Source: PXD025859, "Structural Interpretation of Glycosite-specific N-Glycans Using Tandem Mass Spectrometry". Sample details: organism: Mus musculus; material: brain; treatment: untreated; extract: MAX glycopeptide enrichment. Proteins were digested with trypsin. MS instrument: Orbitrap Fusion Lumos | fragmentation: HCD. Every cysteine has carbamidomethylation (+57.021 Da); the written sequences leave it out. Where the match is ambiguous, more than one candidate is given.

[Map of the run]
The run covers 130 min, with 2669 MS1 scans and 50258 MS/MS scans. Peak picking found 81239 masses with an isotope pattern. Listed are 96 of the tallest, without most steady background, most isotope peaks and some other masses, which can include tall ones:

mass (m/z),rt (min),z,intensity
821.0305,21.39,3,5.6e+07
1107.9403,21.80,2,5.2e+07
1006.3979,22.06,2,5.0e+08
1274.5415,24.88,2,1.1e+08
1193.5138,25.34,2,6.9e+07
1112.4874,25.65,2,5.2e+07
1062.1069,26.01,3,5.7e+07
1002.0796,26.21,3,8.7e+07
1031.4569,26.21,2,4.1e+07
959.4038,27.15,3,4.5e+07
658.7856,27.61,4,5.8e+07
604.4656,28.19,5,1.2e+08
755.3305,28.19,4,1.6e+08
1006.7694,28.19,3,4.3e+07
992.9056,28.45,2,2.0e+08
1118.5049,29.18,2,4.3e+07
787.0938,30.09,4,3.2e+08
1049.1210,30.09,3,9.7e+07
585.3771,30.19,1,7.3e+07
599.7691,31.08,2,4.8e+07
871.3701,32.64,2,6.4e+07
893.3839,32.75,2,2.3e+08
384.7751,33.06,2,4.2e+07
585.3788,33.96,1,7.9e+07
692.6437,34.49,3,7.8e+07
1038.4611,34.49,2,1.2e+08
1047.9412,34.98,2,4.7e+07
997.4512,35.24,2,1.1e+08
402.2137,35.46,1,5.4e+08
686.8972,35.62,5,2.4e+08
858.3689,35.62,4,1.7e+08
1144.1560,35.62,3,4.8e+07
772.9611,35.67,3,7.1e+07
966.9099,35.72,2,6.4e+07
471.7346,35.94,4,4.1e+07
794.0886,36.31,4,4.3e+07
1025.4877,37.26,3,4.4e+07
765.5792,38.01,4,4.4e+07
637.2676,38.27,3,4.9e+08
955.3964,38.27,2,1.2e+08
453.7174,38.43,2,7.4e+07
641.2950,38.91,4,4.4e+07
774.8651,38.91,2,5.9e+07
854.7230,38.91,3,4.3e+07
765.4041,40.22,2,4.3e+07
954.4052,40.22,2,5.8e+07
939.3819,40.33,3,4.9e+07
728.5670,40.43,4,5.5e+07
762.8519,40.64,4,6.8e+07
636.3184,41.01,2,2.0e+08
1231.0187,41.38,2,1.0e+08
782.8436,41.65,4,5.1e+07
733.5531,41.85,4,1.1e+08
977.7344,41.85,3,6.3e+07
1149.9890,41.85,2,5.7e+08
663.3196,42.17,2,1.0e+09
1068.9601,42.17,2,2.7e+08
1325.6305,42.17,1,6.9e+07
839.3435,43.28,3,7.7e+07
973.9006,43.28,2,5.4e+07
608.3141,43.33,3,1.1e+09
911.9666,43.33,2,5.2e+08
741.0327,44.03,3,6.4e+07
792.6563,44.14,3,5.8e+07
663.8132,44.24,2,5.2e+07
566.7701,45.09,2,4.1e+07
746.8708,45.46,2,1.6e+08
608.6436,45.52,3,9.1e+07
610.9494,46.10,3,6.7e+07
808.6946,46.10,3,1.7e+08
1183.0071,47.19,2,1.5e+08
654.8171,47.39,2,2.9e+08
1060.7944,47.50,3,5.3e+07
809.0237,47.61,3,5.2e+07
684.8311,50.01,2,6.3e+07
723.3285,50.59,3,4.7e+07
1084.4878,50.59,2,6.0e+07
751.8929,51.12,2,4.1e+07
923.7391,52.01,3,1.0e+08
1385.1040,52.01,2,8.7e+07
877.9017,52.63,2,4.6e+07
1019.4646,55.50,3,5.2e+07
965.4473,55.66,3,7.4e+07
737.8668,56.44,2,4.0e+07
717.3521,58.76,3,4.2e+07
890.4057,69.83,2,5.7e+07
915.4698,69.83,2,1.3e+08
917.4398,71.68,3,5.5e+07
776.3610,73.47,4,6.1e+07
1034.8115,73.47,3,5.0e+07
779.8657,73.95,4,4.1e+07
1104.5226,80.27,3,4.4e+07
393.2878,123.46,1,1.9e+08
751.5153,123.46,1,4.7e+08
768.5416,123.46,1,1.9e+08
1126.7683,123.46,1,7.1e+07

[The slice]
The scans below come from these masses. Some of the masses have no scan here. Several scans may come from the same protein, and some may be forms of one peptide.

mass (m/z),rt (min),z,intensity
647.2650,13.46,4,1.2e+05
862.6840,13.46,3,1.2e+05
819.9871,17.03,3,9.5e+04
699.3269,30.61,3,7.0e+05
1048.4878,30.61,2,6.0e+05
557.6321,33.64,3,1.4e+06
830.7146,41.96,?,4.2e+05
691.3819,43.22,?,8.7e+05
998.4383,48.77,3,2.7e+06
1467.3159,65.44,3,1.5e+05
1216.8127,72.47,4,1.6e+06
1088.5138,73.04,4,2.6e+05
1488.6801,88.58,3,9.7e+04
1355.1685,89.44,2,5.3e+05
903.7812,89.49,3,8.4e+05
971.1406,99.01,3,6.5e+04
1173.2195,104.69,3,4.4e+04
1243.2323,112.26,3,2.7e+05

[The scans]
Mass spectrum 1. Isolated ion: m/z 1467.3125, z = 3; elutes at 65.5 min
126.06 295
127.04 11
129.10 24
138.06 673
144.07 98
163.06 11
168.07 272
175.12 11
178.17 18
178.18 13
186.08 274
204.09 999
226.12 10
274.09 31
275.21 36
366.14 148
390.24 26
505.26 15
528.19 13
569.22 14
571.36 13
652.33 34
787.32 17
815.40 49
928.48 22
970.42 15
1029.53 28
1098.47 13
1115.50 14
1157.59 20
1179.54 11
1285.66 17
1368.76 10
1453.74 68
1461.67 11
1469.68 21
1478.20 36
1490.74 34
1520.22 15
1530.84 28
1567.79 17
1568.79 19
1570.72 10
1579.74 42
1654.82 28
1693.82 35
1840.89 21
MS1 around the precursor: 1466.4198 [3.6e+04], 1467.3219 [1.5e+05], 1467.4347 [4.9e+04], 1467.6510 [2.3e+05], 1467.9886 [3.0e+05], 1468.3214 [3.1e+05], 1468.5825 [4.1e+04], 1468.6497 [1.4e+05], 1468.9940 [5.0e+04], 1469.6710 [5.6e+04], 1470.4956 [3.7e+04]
Fragment assignments:
* 204.09 = oxonium HexNAc
* 138.06 = oxonium HexNAc fragment
* 186.08 = oxonium HexNAc-H2O
* 168.07 = oxonium HexNAc-2H2O
* 366.14 = oxonium HexHexNAc
* 144.07 = oxonium HexNAc fragment
* 1453.74 = y12
* 815.40 = y6
* 1579.74 = Y1(2+)
* 1478.20 = Y0(2+)
* 275.21 = y2
* 652.33 = y5
* 1029.53 = y8
* 1654.82 = y14
* 390.24 = y3
* 129.10 = y1-H2O
* 928.48 = y7
* 1840.89 = y15
* 1157.59 = y9
* 1568.79 = y13 M+1
* 1567.79 = y13
* 787.32 = b7
* 505.26 = y4
* 970.42 = b9-NH3
* 1115.50 = b10
* 1098.47 = b10-NH3
* 528.19 = oxonium Hex2HexNAc
Candidate peptides:
1) VDQNDNTSLQWSNPAQQTLYFDDKK, glycosylated (about 1445 Da of glycan, composition uncertain) (0.90)
Protein: Cell adhesion molecule 2 (Cadm2, Q8BLQ9)

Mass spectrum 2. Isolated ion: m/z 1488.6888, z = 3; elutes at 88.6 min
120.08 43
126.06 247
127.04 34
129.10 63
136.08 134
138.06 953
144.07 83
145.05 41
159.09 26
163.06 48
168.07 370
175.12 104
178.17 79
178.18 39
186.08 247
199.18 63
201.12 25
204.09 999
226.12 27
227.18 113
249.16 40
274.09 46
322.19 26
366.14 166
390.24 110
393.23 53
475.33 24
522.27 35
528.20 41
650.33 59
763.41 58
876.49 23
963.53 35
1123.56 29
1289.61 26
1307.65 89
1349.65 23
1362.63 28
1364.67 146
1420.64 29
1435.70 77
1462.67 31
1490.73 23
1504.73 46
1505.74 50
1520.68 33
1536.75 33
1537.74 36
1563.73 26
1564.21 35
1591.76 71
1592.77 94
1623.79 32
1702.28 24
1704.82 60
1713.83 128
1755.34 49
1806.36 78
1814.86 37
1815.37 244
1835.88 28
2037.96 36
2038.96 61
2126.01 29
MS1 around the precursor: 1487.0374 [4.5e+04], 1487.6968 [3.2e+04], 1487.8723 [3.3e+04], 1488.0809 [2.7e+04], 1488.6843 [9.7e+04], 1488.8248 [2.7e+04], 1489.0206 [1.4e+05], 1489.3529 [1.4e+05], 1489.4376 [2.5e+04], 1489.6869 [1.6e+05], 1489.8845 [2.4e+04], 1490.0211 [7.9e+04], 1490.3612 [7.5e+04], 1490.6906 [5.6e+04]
Fragment assignments: no ion series assigned
Candidate peptides: none found

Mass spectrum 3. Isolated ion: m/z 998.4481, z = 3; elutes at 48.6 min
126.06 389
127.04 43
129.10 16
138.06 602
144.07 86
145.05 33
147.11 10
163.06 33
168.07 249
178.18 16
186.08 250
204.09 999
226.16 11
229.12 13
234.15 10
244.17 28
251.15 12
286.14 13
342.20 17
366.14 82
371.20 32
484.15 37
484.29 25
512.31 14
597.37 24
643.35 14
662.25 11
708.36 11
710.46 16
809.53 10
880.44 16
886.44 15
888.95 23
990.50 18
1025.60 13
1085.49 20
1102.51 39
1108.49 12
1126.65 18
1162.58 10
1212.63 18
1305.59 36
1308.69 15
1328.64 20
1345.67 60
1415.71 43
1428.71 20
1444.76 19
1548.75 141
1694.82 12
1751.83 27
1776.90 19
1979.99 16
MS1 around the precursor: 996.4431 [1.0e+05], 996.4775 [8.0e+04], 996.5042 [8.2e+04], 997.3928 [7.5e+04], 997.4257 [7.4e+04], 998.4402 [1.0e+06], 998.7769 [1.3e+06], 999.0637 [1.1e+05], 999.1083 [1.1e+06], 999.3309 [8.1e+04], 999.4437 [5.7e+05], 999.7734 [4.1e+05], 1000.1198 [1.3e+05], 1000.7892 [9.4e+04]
Fragment assignments:
* 204.09 = oxonium HexNAc
* 138.06 = oxonium HexNAc fragment
* 186.08 = oxonium HexNAc-H2O
* 168.07 = oxonium HexNAc-2H2O
* 144.07 = oxonium HexNAc fragment
* 366.14 = oxonium HexHexNAc
* 371.20 = y3
* 484.29 = y4
* 597.37 = y5
* 888.95 = Y0(2+)
* 1776.90 = Y0
* 1126.65 = y10
* 990.50 = Y1(2+)
* 710.46 = y6
* 129.10 = y1-H2O
* 1979.99 = Y1
* 1025.60 = y9
* 251.15 = internal-IH
* 234.15 = y2
* 147.11 = y1
* 809.53 = y7
Candidate peptides:
1) FTCN(HexNAc2Hex5)QTTDVIIIHSK (0.90)
Protein: Aminopeptidase N (Anpep, P97449)

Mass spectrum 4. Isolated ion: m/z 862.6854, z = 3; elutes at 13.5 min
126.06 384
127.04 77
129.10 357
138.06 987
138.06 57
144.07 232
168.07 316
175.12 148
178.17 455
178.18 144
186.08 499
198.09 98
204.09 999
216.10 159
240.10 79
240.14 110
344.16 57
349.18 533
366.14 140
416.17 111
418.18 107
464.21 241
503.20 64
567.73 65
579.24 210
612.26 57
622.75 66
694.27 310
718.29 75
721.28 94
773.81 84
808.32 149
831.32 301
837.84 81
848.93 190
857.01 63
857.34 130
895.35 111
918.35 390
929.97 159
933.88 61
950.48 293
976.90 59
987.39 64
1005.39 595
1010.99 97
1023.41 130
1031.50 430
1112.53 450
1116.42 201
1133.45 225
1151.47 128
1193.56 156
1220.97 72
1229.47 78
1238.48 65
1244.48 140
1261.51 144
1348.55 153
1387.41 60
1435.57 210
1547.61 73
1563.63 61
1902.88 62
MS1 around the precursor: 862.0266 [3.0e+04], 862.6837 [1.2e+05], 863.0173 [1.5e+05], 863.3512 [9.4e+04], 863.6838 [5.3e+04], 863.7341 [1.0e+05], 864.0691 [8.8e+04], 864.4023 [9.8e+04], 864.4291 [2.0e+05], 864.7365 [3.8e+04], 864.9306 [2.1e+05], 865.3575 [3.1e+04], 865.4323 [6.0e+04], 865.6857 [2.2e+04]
Fragment assignments:
* 1005.39 = y9
* 349.18 = y3
* 918.35 = y8
* 694.27 = y6
* 831.32 = y7
* 464.21 = y4
* 1133.45 = y10
* 1435.57 = y13
* 579.24 = y5
* 1116.42 = y10-NH3
* 216.10 = internal-SQ
* 1348.55 = y12
* 808.32 = b7
* 175.12 = y1
* 1261.51 = y11
* 1244.48 = y11-NH3
* 1023.41 = b9
* 857.34 = prec-NH3(3+) M+1
* 1151.47 = b10
* 895.35 = b8
* 416.17 = y7(2+)
* 240.14 = b2-H2O
* 418.18 = b3
* 198.09 = internal-SQ-H2O
* 721.28 = b6
* 773.81 = y14-NH3(2+)
* 837.84 = y15-NH3(2+)
* 1229.47 = y22(2+)
* 718.29 = y13(2+)
* 1220.97 = y22-NH3(2+)
* 622.75 = y11-NH3(2+)
* 567.73 = b10-NH3(2+)
* 1238.48 = b11
* 987.39 = y9-H2O
* 503.20 = y9(2+)
* 857.01 = prec-NH3(3+)
* 1563.63 = y14
* 976.90 = y18(2+)
* 344.16 = internal-SQQ
Candidate peptides:
1) KECSESSSQQSSQQSSHDDDSSR (0.99)
Protein: Isoform 4 of Protein Aster-B (Gramd1b, Q80TI0-4) (or a close relative)

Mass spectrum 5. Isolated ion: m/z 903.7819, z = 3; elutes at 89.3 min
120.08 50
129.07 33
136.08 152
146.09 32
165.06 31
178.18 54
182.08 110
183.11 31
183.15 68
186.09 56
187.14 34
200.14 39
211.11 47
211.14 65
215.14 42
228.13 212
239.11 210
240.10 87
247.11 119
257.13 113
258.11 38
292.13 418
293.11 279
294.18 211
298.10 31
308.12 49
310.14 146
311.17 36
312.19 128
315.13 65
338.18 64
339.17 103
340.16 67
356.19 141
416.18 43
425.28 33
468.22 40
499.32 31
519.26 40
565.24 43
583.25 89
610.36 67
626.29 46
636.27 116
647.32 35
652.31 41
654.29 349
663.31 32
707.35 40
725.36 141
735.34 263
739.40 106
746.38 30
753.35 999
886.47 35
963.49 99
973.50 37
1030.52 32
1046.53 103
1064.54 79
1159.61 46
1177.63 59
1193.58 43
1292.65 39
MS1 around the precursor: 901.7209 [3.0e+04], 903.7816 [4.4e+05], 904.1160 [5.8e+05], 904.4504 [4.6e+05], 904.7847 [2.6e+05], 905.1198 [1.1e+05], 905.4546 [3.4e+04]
Fragment assignments:
* 753.35 = b7
* 292.13 = b5(2+)
* 654.29 = b6
* 293.11 = y2-NH3
* 735.34 = b7-H2O
* 228.13 = internal-VQ
* 294.18 = internal-PLT-H2O
* 239.11 = b2
* 136.08 = imm. Y
* 310.14 = y2
* 725.36 = a7
* 356.19 = internal-VQQ
* 312.19 = internal-PLT
* 636.27 = b6-H2O
* 257.13 = internal-QQ
* 182.08 = y1
* 1046.53 = b10-H2O
* 963.49 = b9
* 583.25 = b5
* 240.10 = internal-QE-H2O
* 1064.54 = b10
* 183.15 = internal-PL-CO
* 610.36 = internal-PLTLGQ
* 340.16 = b3
* 211.14 = internal-PL
* 315.13 = internal-QDA
* 1177.63 = b11
* 186.09 = internal-GQ
* 120.08 = imm. F
* 308.12 = internal-SGY
* 626.29 = a6
* 1159.61 = b11-H2O
* 416.18 = internal-TQDA
* 565.24 = b5-H2O
* 215.14 = internal-LT
* 519.26 = y4-H2O
* 468.22 = b4
* 200.14 = internal-VQ-CO
* 258.11 = internal-QE
* 187.14 = internal-LT-CO
* 425.28 = internal-PLTL
* 746.38 = b14(2+)
Candidate peptides:
1) THTQDAVPLTLGQEFSGYVQQVQY (0.99)
Protein: Fumarate hydratase, mitochondrial (Fh, P97807)

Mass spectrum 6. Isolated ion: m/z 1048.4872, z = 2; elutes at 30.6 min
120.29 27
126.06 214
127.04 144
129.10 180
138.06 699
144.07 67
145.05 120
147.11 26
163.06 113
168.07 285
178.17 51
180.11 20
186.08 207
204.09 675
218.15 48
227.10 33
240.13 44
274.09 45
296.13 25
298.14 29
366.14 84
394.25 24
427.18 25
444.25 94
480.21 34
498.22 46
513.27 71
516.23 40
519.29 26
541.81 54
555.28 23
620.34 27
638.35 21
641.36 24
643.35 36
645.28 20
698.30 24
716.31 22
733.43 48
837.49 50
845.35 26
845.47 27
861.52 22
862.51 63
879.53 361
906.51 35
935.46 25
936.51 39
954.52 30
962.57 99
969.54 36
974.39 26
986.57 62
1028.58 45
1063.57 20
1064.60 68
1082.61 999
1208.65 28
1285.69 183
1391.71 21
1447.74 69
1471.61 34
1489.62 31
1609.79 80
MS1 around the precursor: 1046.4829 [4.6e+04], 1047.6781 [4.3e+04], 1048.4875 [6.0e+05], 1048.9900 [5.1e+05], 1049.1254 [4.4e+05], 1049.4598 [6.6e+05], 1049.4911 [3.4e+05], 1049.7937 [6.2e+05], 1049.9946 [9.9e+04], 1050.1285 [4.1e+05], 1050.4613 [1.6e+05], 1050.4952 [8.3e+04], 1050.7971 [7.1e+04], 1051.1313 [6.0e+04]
Fragment assignments:
* 1082.61 = Y1
* 138.06 = oxonium HexNAc fragment
* 204.09 = oxonium HexNAc
* 879.53 = Y0
* 168.07 = oxonium HexNAc-2H2O
* 186.08 = oxonium HexNAc-H2O
* 1285.69 = Y2
* 129.10 = y1-H2O
* 366.14 = oxonium HexHexNAc
* 1609.79 = Y4
* 1447.74 = Y3
* 144.07 = oxonium HexNAc fragment
* 541.81 = Y1(2+)
* 733.43 = b6
* 643.35 = Y2(2+)
* 620.34 = b5
* 519.29 = b4
* 147.11 = y1
* 638.35 = y5
Candidate peptides:
1) KLN(HexNAc2Hex5)YTLK (0.90)
Protein: Aminopeptidase N (Anpep, P97449)

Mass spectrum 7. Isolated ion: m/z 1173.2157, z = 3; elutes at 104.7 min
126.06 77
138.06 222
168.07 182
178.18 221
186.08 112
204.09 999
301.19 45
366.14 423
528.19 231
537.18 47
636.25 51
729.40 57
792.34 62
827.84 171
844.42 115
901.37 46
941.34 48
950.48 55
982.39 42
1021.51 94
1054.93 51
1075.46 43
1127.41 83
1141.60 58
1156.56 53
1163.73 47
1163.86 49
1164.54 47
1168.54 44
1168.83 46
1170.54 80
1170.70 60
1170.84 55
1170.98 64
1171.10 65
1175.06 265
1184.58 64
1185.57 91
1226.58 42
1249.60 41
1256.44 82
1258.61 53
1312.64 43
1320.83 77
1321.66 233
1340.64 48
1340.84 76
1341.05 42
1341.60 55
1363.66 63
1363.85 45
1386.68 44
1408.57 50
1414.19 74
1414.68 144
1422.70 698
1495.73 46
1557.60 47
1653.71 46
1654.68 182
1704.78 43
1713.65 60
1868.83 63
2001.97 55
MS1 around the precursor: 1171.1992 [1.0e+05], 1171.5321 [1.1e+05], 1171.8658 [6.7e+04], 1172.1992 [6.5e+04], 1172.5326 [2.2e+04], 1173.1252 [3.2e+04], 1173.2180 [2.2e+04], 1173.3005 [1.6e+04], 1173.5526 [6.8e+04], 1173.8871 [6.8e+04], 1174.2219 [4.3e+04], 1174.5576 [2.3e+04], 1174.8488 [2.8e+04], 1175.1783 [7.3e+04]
Fragment assignments:
* 204.09 = oxonium HexNAc
* 1422.70 = Y1(2+)
* 366.14 = oxonium HexHexNAc
* 528.19 = oxonium Hex2HexNAc
* 138.06 = oxonium HexNAc fragment
* 168.07 = oxonium HexNAc-2H2O
* 844.42 = b8
* 186.08 = oxonium HexNAc-H2O
* 1021.51 = y8
* 1185.57 = y9 M+1
* 1184.58 = y9
* 1141.60 = b11
* 729.40 = b7
* 950.48 = y7
* 1495.73 = Y1+Fuc(2+)
* 301.19 = a3
* 1386.68 = y11
Candidate peptides:
1) TQVFGPVDPTVN(HexNAc2Hex2Fuc1)TTYAFFNTFFK (0.90)
Protein: Beta-hexosaminidase subunit beta (Hexb, P20060)

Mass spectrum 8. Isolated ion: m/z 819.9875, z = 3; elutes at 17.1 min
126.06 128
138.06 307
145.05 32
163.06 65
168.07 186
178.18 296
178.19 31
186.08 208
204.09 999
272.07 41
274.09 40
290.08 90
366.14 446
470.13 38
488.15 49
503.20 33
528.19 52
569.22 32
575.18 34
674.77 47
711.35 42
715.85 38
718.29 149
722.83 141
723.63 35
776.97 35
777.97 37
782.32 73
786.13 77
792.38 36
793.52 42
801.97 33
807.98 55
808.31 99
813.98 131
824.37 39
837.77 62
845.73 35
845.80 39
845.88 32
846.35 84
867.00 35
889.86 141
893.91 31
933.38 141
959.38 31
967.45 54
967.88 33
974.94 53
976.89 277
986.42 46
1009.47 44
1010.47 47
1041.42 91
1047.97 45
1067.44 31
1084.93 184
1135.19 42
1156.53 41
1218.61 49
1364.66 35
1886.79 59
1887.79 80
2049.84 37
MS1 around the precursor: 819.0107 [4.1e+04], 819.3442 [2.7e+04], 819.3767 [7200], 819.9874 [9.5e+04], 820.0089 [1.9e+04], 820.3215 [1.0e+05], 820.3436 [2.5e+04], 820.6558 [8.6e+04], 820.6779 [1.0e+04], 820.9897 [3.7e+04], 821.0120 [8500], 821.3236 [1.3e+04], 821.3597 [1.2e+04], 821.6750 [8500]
Against scan 4, this peptide measures about 128.09 Da lighter. Shared peaks include that scan's y9(2+), y13(2+) and y18(2+). Shifted by that mass: that scan's b3 to 290.08 (b2 here).
Fragment assignments:
* 976.89 = y18(2+)
* 1084.93 = y20(2+)
* 718.29 = y13(2+)
* 933.38 = y17(2+)
* 889.86 = y16(2+)
* 813.98 = prec-H2O(3+)
* 1041.42 = y19(2+)
* 290.08 = b2
* 846.35 = y15(2+)
* 782.32 = y14(2+)
* 488.15 = b4-H2O
* 674.77 = y12(2+)
* 272.07 = b2-H2O
* 776.97 = y21(3+)
* 723.63 = y20(3+)
* 575.18 = b5-H2O
* 503.20 = y9(2+)
* 967.88 = y18-H2O(2+)
Candidate peptides:
1) ECSESSSQQSSQQSSHDDDSSR (0.90)
Protein: Isoform 4 of Protein Aster-B (Gramd1b, Q80TI0-4) (or a close relative)

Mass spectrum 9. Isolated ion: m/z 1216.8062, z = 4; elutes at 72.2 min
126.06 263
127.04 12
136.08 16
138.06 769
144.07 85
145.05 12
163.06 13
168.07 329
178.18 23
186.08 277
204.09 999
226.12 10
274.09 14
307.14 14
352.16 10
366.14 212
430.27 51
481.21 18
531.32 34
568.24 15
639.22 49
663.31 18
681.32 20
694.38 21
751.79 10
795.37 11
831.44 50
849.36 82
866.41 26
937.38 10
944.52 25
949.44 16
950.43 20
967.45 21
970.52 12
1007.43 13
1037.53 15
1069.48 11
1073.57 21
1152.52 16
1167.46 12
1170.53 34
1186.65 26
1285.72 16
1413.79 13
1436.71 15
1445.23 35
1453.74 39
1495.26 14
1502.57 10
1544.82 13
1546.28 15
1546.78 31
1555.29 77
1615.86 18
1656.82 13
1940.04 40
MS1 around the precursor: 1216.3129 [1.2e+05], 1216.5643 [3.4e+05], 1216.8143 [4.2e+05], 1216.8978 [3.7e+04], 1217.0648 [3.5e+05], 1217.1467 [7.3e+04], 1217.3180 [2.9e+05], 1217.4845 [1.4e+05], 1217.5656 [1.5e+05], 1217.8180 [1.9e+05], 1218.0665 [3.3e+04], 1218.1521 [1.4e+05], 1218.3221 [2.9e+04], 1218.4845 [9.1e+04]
Fragment assignments:
* 204.09 = oxonium HexNAc
* 138.06 = oxonium HexNAc fragment
* 168.07 = oxonium HexNAc-2H2O
* 186.08 = oxonium HexNAc-H2O
* 366.14 = oxonium HexHexNAc
* 144.07 = oxonium HexNAc fragment
* 1555.29 = Y1(2+)
* 430.27 = y4
* 831.44 = y7
* 1940.04 = y17
* 1453.74 = Y0(2+)
* 531.32 = y5
* 866.41 = b8
* 1186.65 = y10
* 944.52 = y8
* 967.45 = b9
* 1073.57 = y9
* 694.38 = y6
* 950.43 = b9-NH3
* 681.32 = b6
* 1615.86 = y14
* 481.21 = b4
* 663.31 = b6-H2O
* 1285.72 = y11
* 136.08 = imm. Y
* 949.44 = b9-H2O
* 568.24 = b5
* 1656.82 = Y2(2+)
* 1544.82 = y13
* 1413.79 = y12
* 970.52 = y17(2+)
* 795.37 = b7
* 352.16 = b3
* 226.12 = internal-PQ
Candidate peptides:
1) VDHESLNATPQVAMQVLEIHYTPSVK with an N-glycan of about 1956 Da, composition not settled, taking the precursor as the M+2 isotope peak (0.90)
Protein: Cell adhesion molecule 2 (Cadm2, Q8BLQ9)

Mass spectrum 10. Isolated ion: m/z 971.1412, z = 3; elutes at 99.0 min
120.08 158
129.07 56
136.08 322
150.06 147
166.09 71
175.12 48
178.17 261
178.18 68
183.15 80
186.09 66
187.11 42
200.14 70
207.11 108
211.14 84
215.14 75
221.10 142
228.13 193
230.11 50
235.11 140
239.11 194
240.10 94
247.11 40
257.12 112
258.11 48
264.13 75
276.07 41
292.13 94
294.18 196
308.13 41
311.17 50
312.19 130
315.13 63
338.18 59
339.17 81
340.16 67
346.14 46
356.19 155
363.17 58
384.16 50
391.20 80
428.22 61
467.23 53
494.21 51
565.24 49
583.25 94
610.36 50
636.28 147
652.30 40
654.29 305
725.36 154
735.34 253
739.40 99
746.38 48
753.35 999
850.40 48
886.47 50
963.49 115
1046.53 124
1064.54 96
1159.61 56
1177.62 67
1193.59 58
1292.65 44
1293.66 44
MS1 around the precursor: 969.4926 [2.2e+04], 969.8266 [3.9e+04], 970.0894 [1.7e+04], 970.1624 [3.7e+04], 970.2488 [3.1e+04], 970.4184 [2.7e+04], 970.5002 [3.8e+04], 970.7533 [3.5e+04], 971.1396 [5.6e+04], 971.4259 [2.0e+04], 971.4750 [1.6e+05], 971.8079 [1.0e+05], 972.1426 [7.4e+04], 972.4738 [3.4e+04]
Compared with scan 5, the neutral mass is about 202.08 Da heavier. Shared peaks include scan 5's b5, b5(2+), b6, b7, b9, b10, b11 and b14(2+). Moved by the same mass: scan 5's y1 to 384.16 (y3 here).
Fragment assignments:
* 753.35 = b7
* 136.08 = imm. Y
* 654.29 = b6
* 735.34 = b7-H2O
* 294.18 = internal-PLT-H2O
* 239.11 = b2
* 228.13 = internal-VQ
* 120.08 = imm. F
* 356.19 = internal-VQQ
* 725.36 = a7
* 150.06 = y1
* 636.28 = b6-H2O
* 221.10 = y2
* 235.11 = internal-FS
* 312.19 = internal-PLT
* 1046.53 = b10-H2O
* 963.49 = b9
* 257.12 = internal-QQ
* 207.11 = internal-FS-CO
* 1064.54 = b10
* 240.10 = internal-QE-H2O
* 583.25 = b5
* 292.13 = b5(2+)
* 211.14 = internal-PL
* 183.15 = internal-PL-CO
* 391.20 = internal-YVQ
* 215.14 = internal-LT
* 200.14 = internal-VQ-CO
* 340.16 = b3
* 1177.62 = b11
* 186.09 = internal-GQ
* 315.13 = internal-QDA
* 428.22 = internal-LGQE
* 363.17 = internal-QYA
* 1159.61 = b11-H2O
* 494.21 = y4-H2O
* 610.36 = internal-PLTLGQ
* 384.16 = y3
* 230.11 = internal-TQ
* 565.24 = b5-H2O
* 258.11 = internal-QE
* 850.40 = b8
* 746.38 = b14(2+)
* 308.13 = internal-SGY
Candidate peptides:
1) THTQDAVPLTLGQEFSGYVQQVQYAM (0.99)
Protein: Fumarate hydratase, mitochondrial (Fh, P97807)

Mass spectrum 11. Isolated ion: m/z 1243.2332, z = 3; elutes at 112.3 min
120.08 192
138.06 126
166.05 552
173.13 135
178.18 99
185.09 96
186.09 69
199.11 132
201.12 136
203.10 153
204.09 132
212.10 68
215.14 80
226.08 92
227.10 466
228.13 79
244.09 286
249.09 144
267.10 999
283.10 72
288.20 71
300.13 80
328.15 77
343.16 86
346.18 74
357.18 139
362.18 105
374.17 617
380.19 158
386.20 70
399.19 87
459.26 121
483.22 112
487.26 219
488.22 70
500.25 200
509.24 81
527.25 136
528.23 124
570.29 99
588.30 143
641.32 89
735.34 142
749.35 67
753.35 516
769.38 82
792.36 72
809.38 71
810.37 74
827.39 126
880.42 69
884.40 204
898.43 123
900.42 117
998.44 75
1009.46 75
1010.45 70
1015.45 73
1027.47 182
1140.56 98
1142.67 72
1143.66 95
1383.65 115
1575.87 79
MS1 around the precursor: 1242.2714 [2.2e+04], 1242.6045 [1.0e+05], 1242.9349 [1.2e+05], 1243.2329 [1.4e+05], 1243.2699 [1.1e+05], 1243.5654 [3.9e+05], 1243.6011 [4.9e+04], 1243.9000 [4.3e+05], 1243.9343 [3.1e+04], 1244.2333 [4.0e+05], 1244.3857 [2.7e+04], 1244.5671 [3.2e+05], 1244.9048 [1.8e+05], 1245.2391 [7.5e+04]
Fragment assignments:
* 267.10 = y2
* 374.17 = internal-FPE
* 166.05 = y1
* 753.35 = y6
* 227.10 = internal-PE
* 244.09 = internal-QD
* 487.26 = internal-PEFL
* 500.25 = b5
* 120.08 = imm. F
* 1027.47 = b10
* 380.19 = y3
* 203.10 = y2-CH4SO
* 249.09 = y2-H2O
* 588.30 = internal-PEFLT
* 735.34 = y6-H2O
* 357.18 = internal-LQD
* 527.25 = y4
* 201.12 = b2
* 173.13 = a2
* 199.11 = internal-PT
* 827.39 = b8
* 528.23 = internal-PTEAE
* 898.43 = b9
* 900.42 = y7
* 1383.65 = b13
* 483.22 = b5-NH3
* 362.18 = y3-H2O
* 1140.56 = b11
* 641.32 = internal-PTEAEL
* 399.19 = internal-PTEA
* 343.16 = internal-NEV
* 509.24 = y4-H2O
* 215.14 = internal-TI
* 300.13 = internal-GQN
* 228.13 = internal-IN
* 328.15 = internal-PTE
* 1009.46 = b10-H2O
* 810.37 = b8-NH3
* 1015.45 = y8
* 809.38 = b8-H2O
* 488.22 = internal-LQDM
* 1010.45 = b10-NH3
* 386.20 = b4
* 880.42 = b9-H2O
* 186.09 = internal-GQ
* 212.10 = internal-NP
Candidate peptides:
1) SLGQNPTEAELQDMINEVDADGNGTIDFPEFLTM(ox) (0.90)
Protein: Calmodulin-1 (Calm1, P0DP26) (or a close relative)

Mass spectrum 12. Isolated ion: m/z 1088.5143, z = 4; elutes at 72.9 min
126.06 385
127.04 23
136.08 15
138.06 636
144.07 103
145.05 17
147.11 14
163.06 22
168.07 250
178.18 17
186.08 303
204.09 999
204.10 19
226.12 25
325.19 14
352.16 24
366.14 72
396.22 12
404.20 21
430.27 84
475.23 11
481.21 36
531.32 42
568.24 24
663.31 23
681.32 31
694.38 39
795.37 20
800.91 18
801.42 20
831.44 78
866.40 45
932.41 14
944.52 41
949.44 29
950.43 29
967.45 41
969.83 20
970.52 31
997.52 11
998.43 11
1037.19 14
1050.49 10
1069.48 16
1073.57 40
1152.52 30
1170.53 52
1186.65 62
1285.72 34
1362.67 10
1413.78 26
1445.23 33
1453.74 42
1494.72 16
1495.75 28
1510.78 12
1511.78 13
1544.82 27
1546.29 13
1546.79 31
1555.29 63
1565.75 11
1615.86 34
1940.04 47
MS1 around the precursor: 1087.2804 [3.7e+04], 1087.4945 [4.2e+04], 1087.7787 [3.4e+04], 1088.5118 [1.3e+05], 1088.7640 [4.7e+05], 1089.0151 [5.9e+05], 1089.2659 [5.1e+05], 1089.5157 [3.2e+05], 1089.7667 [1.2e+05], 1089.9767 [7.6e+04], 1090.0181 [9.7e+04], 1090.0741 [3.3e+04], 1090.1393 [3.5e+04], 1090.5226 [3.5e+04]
Fragment assignments:
* 204.09 = oxonium HexNAc
* 138.06 = oxonium HexNAc fragment
* 186.08 = oxonium HexNAc-H2O
* 168.07 = oxonium HexNAc-2H2O
* 144.07 = oxonium HexNAc fragment
* 430.27 = y4
* 831.44 = y7
* 366.14 = oxonium HexHexNAc
* 1555.29 = Y1(2+)
* 1186.65 = y10
* 1940.04 = y17
* 866.40 = b8
* 1453.74 = Y0(2+)
* 531.32 = y5
* 944.52 = y8
* 967.45 = b9
* 1073.57 = y9
* 694.38 = y6
* 481.21 = b4
* 1615.86 = y14
* 1285.72 = y11
* 970.52 = y17(2+)
* 681.32 = b6
* 950.43 = b9-NH3
* 949.44 = b9-H2O
* 1544.82 = y13
* 1413.78 = y12
* 226.12 = internal-PQ
* 352.16 = b3
* 568.24 = b5
* 663.31 = b6-H2O
* 795.37 = b7
* 136.08 = imm. Y
* 325.19 = internal-PQV
* 147.11 = y1
* 1037.19 = Y1(3+)
* 396.22 = y10(3+)
* 1362.67 = b13
Candidate peptides:
1) VDHESLNATPQVAMQVLEIHYTPSVK plus an N-glycan near 1445 Da; its composition is open (0.90)
Protein: Cell adhesion molecule 2 (Cadm2, Q8BLQ9)

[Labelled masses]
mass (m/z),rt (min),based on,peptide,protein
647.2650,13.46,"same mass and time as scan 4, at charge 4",KECSESSSQQSSQQSSHDDDSSR,Gramd1b (or a close relative)
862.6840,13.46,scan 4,KECSESSSQQSSQQSSHDDDSSR,Gramd1b (or a close relative)
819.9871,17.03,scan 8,ECSESSSQQSSQQSSHDDDSSR,Gramd1b (or a close relative)
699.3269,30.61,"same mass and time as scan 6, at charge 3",KLN(HexNAc2Hex5)YTLK,Anpep
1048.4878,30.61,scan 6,KLN(HexNAc2Hex5)YTLK,Anpep
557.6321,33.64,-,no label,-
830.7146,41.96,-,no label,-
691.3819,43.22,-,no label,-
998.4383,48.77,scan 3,FTCN(HexNAc2Hex5)QTTDVIIIHSK,Anpep
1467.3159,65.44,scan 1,VDQNDNTSLQWSNPAQQTLYFDDKK plus an N-glycan near 1445 Da; its composition is open,Cadm2
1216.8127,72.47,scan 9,"VDHESLNATPQVAMQVLEIHYTPSVK carrying about 1956 Da of N-glycan of unsettled composition, taking the precursor as the M+2 isotope peak",Cadm2
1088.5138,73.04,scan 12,"VDHESLNATPQVAMQVLEIHYTPSVK with an N-glycan of about 1445 Da, composition not settled",Cadm2
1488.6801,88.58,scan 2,no label,-
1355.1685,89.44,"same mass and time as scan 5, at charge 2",THTQDAVPLTLGQEFSGYVQQVQY,Fh
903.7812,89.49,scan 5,THTQDAVPLTLGQEFSGYVQQVQY,Fh
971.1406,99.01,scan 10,THTQDAVPLTLGQEFSGYVQQVQYAM,Fh
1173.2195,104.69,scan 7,TQVFGPVDPTVN(HexNAc2Hex2Fuc1)TTYAFFNTFFK,Hexb
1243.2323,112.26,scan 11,SLGQNPTEAELQDMINEVDADGNGTIDFPEFLTM(ox),Calm1 (or a close relative)

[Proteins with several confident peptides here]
- Scans 1, 9 and 12: 2 peptides of Cell adhesion molecule 2 (Cadm2, Q8BLQ9). These scans cover residues 46-70 and 205-230 of its 435 residues.
- Scans 3 and 6: 2 peptides of Aminopeptidase N (Anpep, P97449). These scans cover residues 111-132 of its 966 residues.
- Scans 4 and 8: 2 peptides of Isoform 4 of Protein Aster-B (Gramd1b, Q80TI0-4). These scans cover residues 120-142 of its 878 residues. Each could also come from a close relative.
- Scans 5 and 10: 2 peptides of Fumarate hydratase, mitochondrial (Fh, P97807). These scans cover residues 231-256 of its 507 residues.